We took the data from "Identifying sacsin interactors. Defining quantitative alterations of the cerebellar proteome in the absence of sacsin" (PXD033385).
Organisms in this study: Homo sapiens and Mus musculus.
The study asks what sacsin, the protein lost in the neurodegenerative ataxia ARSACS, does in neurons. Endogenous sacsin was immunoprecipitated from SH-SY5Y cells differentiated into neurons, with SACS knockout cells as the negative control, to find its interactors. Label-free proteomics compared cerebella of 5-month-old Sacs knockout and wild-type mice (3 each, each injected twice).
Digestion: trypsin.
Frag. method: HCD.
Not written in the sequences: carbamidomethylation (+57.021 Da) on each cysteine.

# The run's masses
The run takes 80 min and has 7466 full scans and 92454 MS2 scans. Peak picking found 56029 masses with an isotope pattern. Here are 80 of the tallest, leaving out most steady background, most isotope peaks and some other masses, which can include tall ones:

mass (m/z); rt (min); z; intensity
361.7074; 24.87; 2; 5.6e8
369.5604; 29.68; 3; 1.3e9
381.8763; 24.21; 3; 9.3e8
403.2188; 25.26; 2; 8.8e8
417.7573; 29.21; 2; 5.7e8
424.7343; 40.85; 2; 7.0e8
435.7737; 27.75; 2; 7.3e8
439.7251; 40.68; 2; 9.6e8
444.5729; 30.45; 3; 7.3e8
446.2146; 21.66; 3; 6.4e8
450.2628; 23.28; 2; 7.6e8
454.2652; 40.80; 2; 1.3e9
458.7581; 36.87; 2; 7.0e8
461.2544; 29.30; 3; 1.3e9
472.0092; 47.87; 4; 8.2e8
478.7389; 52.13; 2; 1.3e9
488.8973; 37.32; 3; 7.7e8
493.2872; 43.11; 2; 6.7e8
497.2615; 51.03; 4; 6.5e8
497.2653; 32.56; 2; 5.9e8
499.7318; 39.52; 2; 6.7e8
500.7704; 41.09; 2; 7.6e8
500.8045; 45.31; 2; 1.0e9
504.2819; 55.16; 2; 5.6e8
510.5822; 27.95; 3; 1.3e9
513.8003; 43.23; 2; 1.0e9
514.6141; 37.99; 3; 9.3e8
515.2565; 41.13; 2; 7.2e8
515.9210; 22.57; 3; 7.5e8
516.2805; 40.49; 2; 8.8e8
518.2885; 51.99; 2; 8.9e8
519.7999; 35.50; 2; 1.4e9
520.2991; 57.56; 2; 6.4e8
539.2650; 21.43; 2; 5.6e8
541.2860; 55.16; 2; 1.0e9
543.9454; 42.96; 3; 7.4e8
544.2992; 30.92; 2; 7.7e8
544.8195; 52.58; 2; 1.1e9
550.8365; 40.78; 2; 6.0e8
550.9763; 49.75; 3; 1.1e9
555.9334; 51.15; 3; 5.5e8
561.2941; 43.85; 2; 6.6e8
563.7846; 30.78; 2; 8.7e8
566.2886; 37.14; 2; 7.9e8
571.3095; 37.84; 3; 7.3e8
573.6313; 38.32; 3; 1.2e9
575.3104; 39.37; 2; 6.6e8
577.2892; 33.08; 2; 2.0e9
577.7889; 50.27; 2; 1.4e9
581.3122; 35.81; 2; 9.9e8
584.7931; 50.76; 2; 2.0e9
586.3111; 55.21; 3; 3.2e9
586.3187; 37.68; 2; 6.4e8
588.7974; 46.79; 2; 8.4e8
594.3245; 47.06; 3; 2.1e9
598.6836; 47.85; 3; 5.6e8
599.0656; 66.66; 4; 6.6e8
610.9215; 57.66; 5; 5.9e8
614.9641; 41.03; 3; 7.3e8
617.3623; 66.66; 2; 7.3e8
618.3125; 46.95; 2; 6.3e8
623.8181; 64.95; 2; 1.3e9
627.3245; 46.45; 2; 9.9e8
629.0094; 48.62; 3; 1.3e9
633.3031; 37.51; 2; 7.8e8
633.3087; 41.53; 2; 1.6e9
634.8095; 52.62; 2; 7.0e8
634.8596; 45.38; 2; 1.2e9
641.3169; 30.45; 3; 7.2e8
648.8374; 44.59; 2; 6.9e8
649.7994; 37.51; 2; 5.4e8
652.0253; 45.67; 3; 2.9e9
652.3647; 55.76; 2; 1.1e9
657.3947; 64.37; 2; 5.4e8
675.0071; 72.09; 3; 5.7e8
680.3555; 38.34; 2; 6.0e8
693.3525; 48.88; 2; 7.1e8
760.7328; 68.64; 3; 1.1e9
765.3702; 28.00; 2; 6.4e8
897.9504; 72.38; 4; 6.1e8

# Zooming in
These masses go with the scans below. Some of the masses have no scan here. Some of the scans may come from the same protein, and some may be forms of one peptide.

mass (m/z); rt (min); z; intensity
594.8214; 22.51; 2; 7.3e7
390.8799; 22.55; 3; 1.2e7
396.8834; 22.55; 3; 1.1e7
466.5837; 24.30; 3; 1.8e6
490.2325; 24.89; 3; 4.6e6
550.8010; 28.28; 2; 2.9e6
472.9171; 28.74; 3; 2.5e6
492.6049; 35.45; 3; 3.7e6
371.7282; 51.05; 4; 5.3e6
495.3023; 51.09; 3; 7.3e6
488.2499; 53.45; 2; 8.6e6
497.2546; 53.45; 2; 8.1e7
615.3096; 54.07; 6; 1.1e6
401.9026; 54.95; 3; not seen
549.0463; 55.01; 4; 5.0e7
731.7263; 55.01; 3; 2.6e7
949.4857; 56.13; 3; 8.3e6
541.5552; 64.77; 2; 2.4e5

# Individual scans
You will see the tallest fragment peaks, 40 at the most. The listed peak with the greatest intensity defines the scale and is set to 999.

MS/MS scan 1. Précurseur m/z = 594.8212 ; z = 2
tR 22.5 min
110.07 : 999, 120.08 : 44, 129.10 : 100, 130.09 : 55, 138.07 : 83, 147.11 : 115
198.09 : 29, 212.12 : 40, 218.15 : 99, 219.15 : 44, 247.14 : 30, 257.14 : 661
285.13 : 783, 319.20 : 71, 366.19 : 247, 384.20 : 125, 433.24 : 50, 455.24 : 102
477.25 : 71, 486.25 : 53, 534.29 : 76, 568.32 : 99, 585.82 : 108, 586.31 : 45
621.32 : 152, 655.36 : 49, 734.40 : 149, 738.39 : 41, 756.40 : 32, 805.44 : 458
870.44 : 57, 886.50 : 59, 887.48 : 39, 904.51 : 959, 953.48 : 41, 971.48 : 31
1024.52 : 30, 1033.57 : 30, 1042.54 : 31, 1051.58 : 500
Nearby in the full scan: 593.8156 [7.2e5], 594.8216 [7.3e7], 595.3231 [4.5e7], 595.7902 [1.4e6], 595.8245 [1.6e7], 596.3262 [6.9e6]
Best hit: HFVALSTNTAK
Assignment confidence: 99%
From: Glucose-6-phosphate isomerase (Gpi, P06745)
Ions assigned: imm(H) (110.07); imm(F) (120.08); y1-H2O+ (129.10); y1-NH3+ (130.09); y1+ (147.11); y2+ (218.15); int. FV-CO (219.15); int. FV (247.14); a2+ (257.14); b2+ (285.13); y3+ (319.20); b3-H2O+ (366.19); b3+ (384.20); y4+ (433.24); b4+ (455.24); b9-H2O++ (477.25); b9++ (486.25); y5+ (534.29); b5+ (568.32); precursor-H2O++ (585.82); precursor-NH3++ (586.31); y6+ (621.32); b6+ (655.36); y7+ (734.40); b7-H2O+ (738.39); b7+ (756.40); y8+ (805.44); b8+ (870.44); y9-H2O+ (886.50); y9-NH3+ (887.48); y9+ (904.51); b9-H2O+ (953.48); b9+ (971.48); b10-H2O+ (1024.52); y10-H2O+ (1033.57); b10+ (1042.54); y10+ (1051.58)

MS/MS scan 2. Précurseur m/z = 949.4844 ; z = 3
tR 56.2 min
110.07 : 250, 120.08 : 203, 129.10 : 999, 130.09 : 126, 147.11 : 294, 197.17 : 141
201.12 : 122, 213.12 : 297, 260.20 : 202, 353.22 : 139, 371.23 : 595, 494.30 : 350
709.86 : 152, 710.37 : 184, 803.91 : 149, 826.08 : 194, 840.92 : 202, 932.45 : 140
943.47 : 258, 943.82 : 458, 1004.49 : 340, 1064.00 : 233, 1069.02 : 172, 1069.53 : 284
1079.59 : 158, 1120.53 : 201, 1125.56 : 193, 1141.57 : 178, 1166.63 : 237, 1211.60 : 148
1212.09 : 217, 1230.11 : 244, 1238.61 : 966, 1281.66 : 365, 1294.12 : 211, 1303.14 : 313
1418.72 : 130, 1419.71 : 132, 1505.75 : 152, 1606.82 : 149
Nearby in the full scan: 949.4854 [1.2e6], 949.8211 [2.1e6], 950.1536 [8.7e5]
Best hit: KIEPELEGSSAVTSHDSSTNGLISFIK
Assignment confidence: 99%
From: Glucose-6-phosphate isomerase (Gpi, P06745)
Ions assigned: imm(H) (110.07); imm(F) (120.08); y1-H2O+ (129.10); y1-NH3+ (130.09); y1+ (147.11); int. VT (201.12); y2+ (260.20); b3-H2O+ (353.22); b3+ (371.23); y4+ (494.30); y13++ (709.86); y15++ (803.91); b16++ (840.92); precursor-H2O+++ (943.47); precursor-NH3+++ (943.82); y20++ (1004.49); b21++ (1064.00); y21++ (1069.02); y21++ iso1 (1069.53); y10+ (1079.59); b22++ (1120.53); y22++ (1125.56); b11+ (1141.57); y11+ (1166.63); b24-H2O++ (1211.60); b24-NH3++ (1212.09); y24-NH3++ (1230.11); y24++ (1238.61); y12+ (1281.66); b25++ (1294.12); y25++ (1303.14); y13+ (1418.72); y14+ (1505.75); y15+ (1606.82)

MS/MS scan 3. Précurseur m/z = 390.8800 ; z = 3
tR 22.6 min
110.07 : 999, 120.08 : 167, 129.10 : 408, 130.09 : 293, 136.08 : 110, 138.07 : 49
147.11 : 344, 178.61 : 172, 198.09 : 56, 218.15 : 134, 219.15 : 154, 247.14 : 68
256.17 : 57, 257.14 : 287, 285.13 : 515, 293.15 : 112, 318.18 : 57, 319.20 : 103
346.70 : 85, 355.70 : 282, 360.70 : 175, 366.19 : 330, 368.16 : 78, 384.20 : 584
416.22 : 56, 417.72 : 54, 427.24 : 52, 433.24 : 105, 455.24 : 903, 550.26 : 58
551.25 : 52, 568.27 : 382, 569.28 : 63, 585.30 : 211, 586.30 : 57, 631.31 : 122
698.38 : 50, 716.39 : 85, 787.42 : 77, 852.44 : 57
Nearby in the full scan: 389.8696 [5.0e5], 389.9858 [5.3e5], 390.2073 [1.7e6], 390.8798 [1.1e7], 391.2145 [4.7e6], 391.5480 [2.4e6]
Relative to scan 1, this peptide measures about 18.01 Da lighter. Recurring here: that scan's b2+, b3+, b4+, y1+, y2+, y3+ and y4+. Shifted by that mass: scan 1's y7+ to 716.39, y8+ to 787.42.
Best hit: HFVALST[-18.0106]NTAK
Assignment confidence: 60%
Alternatives: HFVALS[-18.0106]TNTAK [30%]
The doubt is over which residue is modified.
From: Glucose-6-phosphate isomerase (Gpi, P06745)
Ions assigned for the first candidate: imm(H) (110.07); imm(F) (120.08); y1-H2O+ (129.10); y1-NH3+ (130.09); y1+ (147.11); int. T[-18.0106]N (198.09); y2+ (218.15); int. FV-CO (219.15); int. FV (247.14); a2+ (257.14); b2+ (285.13); y6-H2O++ (293.15); int. FVA (318.18); y3+ (319.20); b7-H2O++ (360.70); b3-H2O+ (366.19); b3+ (384.20); y4-NH3+ (416.22); b8-H2O++ (417.72); a4+ (427.24); y4+ (433.24); b4+ (455.24); y6-H2O+ (585.30); y7-H2O+ (698.38); y7+ (716.39); y8+ (787.42)

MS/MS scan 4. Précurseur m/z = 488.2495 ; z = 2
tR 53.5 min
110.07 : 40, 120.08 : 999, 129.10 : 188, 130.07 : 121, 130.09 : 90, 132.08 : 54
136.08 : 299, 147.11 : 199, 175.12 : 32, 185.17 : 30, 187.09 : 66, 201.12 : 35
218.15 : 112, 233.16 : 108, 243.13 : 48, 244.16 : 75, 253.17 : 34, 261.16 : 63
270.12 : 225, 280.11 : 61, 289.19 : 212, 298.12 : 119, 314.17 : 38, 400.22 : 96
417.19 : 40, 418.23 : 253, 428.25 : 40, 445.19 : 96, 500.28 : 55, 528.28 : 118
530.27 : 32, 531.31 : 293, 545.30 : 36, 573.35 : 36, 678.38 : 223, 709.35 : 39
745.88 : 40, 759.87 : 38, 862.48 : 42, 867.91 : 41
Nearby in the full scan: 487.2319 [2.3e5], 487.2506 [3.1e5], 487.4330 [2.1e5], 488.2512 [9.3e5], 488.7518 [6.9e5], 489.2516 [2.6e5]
Best hit: [-18.0106]-EWFLEAAK
Assignment confidence: 75%
From: Glucose-6-phosphate isomerase (Gpi, P06745), if the peptide is right
Ions assigned: imm(F) (120.08); y1-H2O+ (129.10); y1-NH3+ (130.09); y1+ (147.11); y2-NH3+ (201.12); y2+ (218.15); int. FL-CO (233.16); int. LE (243.13); int. FL (261.16); a2+ (270.12); b2-H2O+ (280.11); y3+ (289.19); b2+ (298.12); int. LEA (314.17); y4-H2O+ (400.22); a3+ (417.19); y4+ (418.23); b3+ (445.19); y5+ (531.31); y6+ (678.38)

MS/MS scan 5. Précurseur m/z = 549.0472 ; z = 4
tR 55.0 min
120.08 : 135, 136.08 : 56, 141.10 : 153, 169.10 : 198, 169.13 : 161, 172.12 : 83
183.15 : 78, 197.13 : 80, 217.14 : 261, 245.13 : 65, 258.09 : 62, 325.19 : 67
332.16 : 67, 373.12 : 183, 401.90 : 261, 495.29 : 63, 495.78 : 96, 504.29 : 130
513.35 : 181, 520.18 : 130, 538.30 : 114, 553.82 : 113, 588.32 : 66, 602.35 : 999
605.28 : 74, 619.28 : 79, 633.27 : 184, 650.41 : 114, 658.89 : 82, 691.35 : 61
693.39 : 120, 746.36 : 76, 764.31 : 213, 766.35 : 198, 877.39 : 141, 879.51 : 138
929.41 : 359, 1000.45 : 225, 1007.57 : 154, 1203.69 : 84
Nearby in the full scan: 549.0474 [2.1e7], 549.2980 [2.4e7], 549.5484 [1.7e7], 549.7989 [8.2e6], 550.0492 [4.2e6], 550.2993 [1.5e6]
Best hit: MIPCDFLIPVQTQHPIRK
Assignment confidence: 99%
From: Glucose-6-phosphate isomerase (Gpi, P06745)
Ions assigned: imm(F) (120.08); int. PV-CO (169.13); int. PV (197.13); a2+ (217.14); b2+ (245.13); int. PC (258.09); int. PVQ (325.19); int. PCD (373.12); y10+++ (401.90); y8-H2O++ (495.29); y8-NH3++ (495.78); y8++ (504.29); y4+ (513.35); int. PCDF (520.18); y9++ (553.82); y10++ (602.35); int. PCDFL (633.27); y5+ (650.41); y11++ (658.89); int. PVQTQH (691.35); int. PCDFLI (746.36); b6+ (764.31); b7+ (877.39); y7+ (879.51); y8+ (1007.57); y10+ (1203.69)

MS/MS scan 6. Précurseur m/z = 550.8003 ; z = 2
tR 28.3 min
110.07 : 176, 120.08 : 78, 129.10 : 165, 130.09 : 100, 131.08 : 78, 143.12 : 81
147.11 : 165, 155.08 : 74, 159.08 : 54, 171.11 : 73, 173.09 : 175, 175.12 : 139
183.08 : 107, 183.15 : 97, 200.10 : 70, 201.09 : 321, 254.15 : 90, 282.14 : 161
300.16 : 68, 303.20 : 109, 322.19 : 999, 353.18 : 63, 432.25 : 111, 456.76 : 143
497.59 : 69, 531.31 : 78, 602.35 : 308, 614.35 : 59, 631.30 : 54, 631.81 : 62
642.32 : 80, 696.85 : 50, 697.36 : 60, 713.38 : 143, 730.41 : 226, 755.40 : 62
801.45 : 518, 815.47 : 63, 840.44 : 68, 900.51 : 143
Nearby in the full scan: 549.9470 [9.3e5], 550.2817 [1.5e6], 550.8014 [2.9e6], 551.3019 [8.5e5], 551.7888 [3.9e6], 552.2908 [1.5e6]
Best hit: EAVAQAVEGVK
Assignment confidence: 99%
From: Pro-interleukin-16 (Il16, O54824)
Ions assigned: y1-H2O+ (129.10); y1-NH3+ (130.09); int. AV-CO (143.12); y1+ (147.11); int. AV (171.11); a2+ (173.09); b2-H2O+ (183.08); int. AQ (200.10); b2+ (201.09); b3-H2O+ (282.14); b3+ (300.16); y3+ (303.20); b4-H2O+ (353.18); y4+ (432.25); y5+ (531.31); y6+ (602.35); y7-NH3+ (713.38); y7+ (730.41); y8+ (801.45); y9+ (900.51)

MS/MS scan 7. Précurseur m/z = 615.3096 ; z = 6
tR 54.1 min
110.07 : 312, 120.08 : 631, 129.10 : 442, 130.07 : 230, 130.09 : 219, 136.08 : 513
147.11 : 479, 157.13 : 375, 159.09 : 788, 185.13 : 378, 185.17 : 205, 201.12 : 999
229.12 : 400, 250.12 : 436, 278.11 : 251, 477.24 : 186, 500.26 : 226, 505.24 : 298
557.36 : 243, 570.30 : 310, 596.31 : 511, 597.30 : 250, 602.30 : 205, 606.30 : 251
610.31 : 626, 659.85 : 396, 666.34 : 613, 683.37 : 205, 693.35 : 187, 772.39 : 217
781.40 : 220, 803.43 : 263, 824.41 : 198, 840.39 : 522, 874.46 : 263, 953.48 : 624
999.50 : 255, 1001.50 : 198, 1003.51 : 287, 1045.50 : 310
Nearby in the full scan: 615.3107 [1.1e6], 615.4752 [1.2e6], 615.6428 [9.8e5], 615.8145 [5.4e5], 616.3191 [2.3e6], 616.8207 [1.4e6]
Best hit: SGARVDHQTGPIVWGEPGTNGQHAFYQLIHQGTK
Assignment confidence: 60%
From: Glucose-6-phosphate isomerase (Gpi, P06745), if the peptide is right
Ions assigned: imm(H) (110.07); imm(F) (120.08); y1-H2O+ (129.10); y1-NH3+ (130.09); imm(Y) (136.08); y1+ (147.11); imm(W) (159.09); b10++ (505.24); y5+ (570.30); b12++ (610.31); b13++ (659.85); y18+++ (666.34); b15-H2O++ (772.39); b15++ (781.40)

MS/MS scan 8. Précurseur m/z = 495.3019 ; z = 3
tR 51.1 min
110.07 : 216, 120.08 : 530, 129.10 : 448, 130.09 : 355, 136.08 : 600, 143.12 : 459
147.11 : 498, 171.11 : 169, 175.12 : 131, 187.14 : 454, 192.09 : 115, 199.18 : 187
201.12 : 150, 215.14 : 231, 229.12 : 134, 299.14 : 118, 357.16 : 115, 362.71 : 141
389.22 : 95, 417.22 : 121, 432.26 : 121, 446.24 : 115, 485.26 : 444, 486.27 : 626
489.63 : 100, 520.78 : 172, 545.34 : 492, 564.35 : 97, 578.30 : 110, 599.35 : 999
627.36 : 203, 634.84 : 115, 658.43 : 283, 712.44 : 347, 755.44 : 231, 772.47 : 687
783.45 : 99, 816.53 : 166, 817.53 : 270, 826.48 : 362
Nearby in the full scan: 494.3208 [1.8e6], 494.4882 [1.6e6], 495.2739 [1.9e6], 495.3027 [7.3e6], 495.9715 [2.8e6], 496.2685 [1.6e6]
Best hit: LRTDLLNIIREK
Assignment confidence: 99%
From: Telomeric repeat-binding factor 2 (Terf2, O35144)
Ions assigned: y1-H2O+ (129.10); y1-NH3+ (130.09); y1+ (147.11); y3+ (432.26); b4+ (486.27); precursor-NH3+++ (489.63); y4+ (545.34); b5+ (599.35); y5+ (658.43); b6+ (712.44); y6-NH3+ (755.44); y6+ (772.47); b7+ (826.48)

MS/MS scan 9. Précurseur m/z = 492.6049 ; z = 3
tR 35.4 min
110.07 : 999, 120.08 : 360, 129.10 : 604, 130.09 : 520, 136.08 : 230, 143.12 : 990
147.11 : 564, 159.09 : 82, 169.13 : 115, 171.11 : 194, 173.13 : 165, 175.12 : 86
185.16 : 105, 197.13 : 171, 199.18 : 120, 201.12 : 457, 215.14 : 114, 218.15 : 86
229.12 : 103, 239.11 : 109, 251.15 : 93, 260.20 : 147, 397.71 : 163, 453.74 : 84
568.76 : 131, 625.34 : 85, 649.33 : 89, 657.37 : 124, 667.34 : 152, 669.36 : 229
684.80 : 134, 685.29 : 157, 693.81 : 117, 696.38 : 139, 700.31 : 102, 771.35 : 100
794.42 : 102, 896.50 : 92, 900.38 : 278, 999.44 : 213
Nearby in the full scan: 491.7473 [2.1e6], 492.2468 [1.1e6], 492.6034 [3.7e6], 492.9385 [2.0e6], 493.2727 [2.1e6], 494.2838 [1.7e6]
Best hit: DLTHLSLANNHIK
Assignment confidence: 99%
From: Isoform 2 of Leucine-rich repeat LGI family member 2 (Lgi2, Q8K4Z0-2) (or a close relative)
Ions assigned: imm(H) (110.07); y1-H2O+ (129.10); y1-NH3+ (130.09); y1+ (147.11); a2+ (201.12); b2+ (229.12); y2+ (260.20); y5+ (625.34); b6-H2O+ (649.33); b6+ (667.34); y6+ (696.38); y8+ (896.50)

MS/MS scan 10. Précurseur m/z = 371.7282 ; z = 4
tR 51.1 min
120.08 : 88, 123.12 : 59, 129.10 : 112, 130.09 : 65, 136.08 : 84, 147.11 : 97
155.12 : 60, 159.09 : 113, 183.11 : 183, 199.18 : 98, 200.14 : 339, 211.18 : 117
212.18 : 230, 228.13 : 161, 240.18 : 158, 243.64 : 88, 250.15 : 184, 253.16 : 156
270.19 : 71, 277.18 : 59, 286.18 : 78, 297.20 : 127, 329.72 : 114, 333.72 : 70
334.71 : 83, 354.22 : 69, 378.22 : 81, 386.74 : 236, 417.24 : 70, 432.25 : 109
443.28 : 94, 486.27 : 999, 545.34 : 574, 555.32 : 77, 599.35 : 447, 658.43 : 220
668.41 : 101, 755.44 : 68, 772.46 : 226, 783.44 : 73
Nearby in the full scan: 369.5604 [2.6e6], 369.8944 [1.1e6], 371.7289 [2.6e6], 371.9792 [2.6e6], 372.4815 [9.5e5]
The same neutral mass as scan 8, in a different charge state and at about the same time. The peaks in common include that scan's b4+, b5+, y1+, y3+, y4+, y5+ and y6+.
Best hit: LRTDLLNIIREK
Assignment confidence: 99%
From: Telomeric repeat-binding factor 2 (Terf2, O35144)
Ions assigned: y1-H2O+ (129.10); y1-NH3+ (130.09); y1+ (147.11); int. LN-CO (200.14); int. LN (228.13); b4++ (243.64); b2-NH3+ (253.16); b2+ (270.19); y5++ (329.72); y6-NH3++ (378.22); y6++ (386.74); y3+ (432.25); y7++ (443.28); b4+ (486.27); y4+ (545.34); b5+ (599.35); y5+ (658.43); y6-NH3+ (755.44); y6+ (772.46)

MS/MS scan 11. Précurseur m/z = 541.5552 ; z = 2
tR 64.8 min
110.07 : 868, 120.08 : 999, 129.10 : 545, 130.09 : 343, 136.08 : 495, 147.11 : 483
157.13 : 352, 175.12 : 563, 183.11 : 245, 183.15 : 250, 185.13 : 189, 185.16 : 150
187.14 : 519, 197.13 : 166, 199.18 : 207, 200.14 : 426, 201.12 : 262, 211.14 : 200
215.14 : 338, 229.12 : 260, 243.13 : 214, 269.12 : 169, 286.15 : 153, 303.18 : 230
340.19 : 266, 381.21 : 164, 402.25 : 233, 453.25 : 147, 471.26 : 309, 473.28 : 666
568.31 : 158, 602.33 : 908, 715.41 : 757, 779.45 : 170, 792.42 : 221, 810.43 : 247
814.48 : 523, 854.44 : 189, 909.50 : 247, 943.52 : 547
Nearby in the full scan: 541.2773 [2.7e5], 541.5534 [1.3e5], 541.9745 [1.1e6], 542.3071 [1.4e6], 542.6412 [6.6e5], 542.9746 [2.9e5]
Best hit: no reliable match
Seems to contain ions of: LAGTQPLEVLEAVQR, 3+, precursor 541.97. Ions: y1+ (175.12); b2+ (185.13); y2+ (303.18); y3+ (402.25); b5+ (471.26); y4+ (473.28); b6+ (568.31); y5+ (602.33); y6+ (715.41); b8+ (810.43); y7+ (814.48); b9+ (909.50); y8+ (943.52)

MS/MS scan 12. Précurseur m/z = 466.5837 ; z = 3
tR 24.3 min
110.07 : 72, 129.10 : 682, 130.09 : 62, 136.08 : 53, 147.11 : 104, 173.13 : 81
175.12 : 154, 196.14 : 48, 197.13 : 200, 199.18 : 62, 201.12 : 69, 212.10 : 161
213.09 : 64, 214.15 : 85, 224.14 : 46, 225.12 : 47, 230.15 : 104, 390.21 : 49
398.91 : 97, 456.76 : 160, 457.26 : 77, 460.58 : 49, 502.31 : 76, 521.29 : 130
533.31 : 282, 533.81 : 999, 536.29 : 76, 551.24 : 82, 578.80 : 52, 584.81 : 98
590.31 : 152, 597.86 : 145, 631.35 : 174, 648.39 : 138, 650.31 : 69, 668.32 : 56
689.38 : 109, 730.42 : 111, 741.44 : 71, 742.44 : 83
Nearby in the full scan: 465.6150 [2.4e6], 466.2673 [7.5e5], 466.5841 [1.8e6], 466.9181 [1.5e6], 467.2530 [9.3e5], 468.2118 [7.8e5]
Best hit: QIDPDVVEAQRK
Assignment confidence: 99%
From: Deubiquitinating protein VCPIP1 (Vcpip1, Q8CDG3)
Ions assigned: y1-H2O+ (129.10); y1-NH3+ (130.09); y1+ (147.11); a2+ (214.15); b2-H2O+ (224.14); b2-NH3+ (225.12); precursor-H2O+++ (460.58); y4+ (502.31); y9++ (521.29); b5-H2O+ (551.24); y10++ (578.80); y5+ (631.35); b6-H2O+ (650.31); b6+ (668.32); y6+ (730.42)

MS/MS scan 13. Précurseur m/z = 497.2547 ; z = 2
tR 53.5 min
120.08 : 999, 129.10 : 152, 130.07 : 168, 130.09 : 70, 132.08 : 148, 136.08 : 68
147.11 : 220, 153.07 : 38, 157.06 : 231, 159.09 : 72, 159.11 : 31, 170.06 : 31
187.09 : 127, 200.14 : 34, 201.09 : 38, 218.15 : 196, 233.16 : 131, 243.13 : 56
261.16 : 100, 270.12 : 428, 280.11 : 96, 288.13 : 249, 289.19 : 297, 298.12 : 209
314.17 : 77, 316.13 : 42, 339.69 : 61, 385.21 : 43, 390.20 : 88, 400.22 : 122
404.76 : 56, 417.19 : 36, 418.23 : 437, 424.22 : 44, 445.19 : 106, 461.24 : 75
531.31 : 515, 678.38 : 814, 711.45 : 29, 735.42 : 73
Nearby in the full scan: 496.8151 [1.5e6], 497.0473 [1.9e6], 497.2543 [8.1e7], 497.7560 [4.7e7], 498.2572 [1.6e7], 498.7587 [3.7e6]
Best hit: EWFLEAAK
Assignment confidence: 99%
From: Glucose-6-phosphate isomerase (Gpi, P06745)
Ions assigned: imm(F) (120.08); y1-H2O+ (129.10); y1-NH3+ (130.09); y1+ (147.11); imm(W) (159.09); y2-H2O+ (200.14); int. EA (201.09); y2+ (218.15); int. FL-CO (233.16); int. LE (243.13); int. FL (261.16); a2+ (288.13); y3+ (289.19); b2-H2O+ (298.12); int. LEA (314.17); b2+ (316.13); y6++ (339.69); int. LEAA (385.21); int. FLE (390.20); y4-H2O+ (400.22); y4+ (418.23); y7-NH3++ (424.22); b3-H2O+ (445.19); int. FLEA (461.24); y5+ (531.31); y6+ (678.38)

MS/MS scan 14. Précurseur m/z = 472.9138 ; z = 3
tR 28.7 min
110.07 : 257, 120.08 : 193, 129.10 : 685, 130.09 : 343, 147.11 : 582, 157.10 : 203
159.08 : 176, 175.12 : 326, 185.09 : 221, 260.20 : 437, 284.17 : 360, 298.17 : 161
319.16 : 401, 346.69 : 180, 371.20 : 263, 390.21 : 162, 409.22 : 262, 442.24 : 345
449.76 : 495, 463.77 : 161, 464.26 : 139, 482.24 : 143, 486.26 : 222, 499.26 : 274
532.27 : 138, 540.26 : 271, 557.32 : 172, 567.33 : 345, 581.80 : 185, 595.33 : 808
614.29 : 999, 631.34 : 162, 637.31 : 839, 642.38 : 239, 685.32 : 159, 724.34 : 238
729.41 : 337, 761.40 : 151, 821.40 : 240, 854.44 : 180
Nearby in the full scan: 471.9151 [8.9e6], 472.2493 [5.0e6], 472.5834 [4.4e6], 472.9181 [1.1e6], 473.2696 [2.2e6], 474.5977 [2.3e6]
Best hit: HRTSLPSPMFSR selected as M+1
Assignment confidence: 99%
From: Oxysterol-binding protein-related protein 1 (Osbpl1a, Q91XL9)
Ions assigned: imm(H) (110.07); imm(F) (120.08); y1+ (175.12); b5++ (298.17); y5++ (319.16); b6++ (346.69); b7++ (390.21); y3+ (409.22); b4+ (482.24); y4+ (540.26); a5+ (567.33); b5+ (595.33); y5+ (637.31); y6+ (724.34); b7-H2O+ (761.40); y7+ (821.40)

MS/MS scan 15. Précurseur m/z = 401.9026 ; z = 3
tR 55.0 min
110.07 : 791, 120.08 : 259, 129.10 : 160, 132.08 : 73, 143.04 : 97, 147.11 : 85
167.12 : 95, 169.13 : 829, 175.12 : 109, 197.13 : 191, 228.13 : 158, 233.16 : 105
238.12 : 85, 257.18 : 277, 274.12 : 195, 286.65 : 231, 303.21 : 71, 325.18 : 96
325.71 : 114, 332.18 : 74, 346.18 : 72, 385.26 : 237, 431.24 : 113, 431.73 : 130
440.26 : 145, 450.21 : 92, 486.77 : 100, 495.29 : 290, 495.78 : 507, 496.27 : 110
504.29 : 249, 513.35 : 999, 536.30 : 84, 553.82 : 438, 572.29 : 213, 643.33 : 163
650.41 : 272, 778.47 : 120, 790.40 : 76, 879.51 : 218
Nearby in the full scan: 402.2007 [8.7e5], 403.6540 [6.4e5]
Against scan 5, the neutral mass is about 989.47 Da lighter. The peaks in common include scan 5's y4+, y5+, y7+, y8++ and y9++.
Best hit: PVQTQHPIRK
Assignment confidence: 99%
From: Glucose-6-phosphate isomerase (Gpi, P06745)
Ions assigned: imm(H) (110.07); y1-H2O+ (129.10); y1+ (147.11); a2+ (169.13); b2+ (197.13); int. VQ (228.13); y4++ (257.18); y2+ (303.21); b3+ (325.18); y5++ (325.71); b6++ (346.18); y7++ (440.26); y8-H2O++ (495.29); y8-NH3++ (495.78); y8++ (504.29); y4+ (513.35); y9++ (553.82); y5+ (650.41); y6+ (778.47); y7+ (879.51)

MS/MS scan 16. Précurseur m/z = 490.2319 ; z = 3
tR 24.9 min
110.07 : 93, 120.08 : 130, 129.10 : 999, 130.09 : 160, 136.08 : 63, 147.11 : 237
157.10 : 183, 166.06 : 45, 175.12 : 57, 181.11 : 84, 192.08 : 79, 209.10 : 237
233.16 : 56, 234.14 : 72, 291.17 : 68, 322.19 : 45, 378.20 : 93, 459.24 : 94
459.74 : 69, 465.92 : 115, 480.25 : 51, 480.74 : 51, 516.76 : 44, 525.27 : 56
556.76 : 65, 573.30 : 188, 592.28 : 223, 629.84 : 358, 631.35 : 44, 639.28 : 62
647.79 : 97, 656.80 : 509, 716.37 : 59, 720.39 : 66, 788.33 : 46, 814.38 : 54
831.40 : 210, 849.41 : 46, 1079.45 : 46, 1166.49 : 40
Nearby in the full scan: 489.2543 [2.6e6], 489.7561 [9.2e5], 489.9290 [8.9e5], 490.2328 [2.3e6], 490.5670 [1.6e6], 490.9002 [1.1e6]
Best hit: GVEAARDNMFSGSK
Assignment confidence: 99%
From: Glucose-6-phosphate isomerase (Gpi, P06745)
Ions assigned: imm(F) (120.08); a2+ (129.10); y1-NH3+ (130.09); y1+ (147.11); b2+ (157.10); y2+ (234.14); y3+ (291.17); y4+ (378.20); y5+ (525.27); y10++ (556.76); y11++ (592.28); y6-NH3+ (639.28); y12-H2O++ (647.79); y12++ (656.80)

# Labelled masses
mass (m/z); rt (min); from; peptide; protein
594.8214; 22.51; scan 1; HFVALSTNTAK; Gpi
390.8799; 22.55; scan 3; HFVALST[-18.0106]NTAK (site uncertain); Gpi
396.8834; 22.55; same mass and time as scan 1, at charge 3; HFVALSTNTAK; Gpi
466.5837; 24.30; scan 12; QIDPDVVEAQRK; Vcpip1
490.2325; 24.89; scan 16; GVEAARDNMFSGSK; Gpi
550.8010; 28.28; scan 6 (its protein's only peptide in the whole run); EAVAQAVEGVK; Il16 (rests on one peptide)
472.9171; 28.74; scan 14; HRTSLPSPMFSR selected as M+1; Osbpl1a
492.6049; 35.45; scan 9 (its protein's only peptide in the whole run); DLTHLSLANNHIK; Lgi2 (or a close relative) (rests on one peptide)
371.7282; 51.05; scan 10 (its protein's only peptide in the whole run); LRTDLLNIIREK; Terf2 (rests on one peptide)
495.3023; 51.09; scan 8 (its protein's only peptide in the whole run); LRTDLLNIIREK; Terf2 (rests on one peptide)
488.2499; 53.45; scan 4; [-18.0106]-EWFLEAAK (uncertain); Gpi, if the peptide is right
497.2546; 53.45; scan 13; EWFLEAAK; Gpi
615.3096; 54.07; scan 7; SGARVDHQTGPIVWGEPGTNGQHAFYQLIHQGTK (uncertain); Gpi, if the peptide is right
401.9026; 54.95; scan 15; PVQTQHPIRK; Gpi
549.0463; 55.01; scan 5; MIPCDFLIPVQTQHPIRK; Gpi
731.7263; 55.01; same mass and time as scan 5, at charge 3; MIPCDFLIPVQTQHPIRK; Gpi
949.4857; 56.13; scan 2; KIEPELEGSSAVTSHDSSTNGLISFIK; Gpi
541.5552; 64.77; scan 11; unknown; -

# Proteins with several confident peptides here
- Scans 1, 2, 3, 5, 13, 15 and 16: 6 peptides of Glucose-6-phosphate isomerase (Gpi, P06745). These scans cover residues 76-89, 227-234, 242-252, 401-418 and 524-550 of its 558 residues. Scans 4 and 7 may belong here too.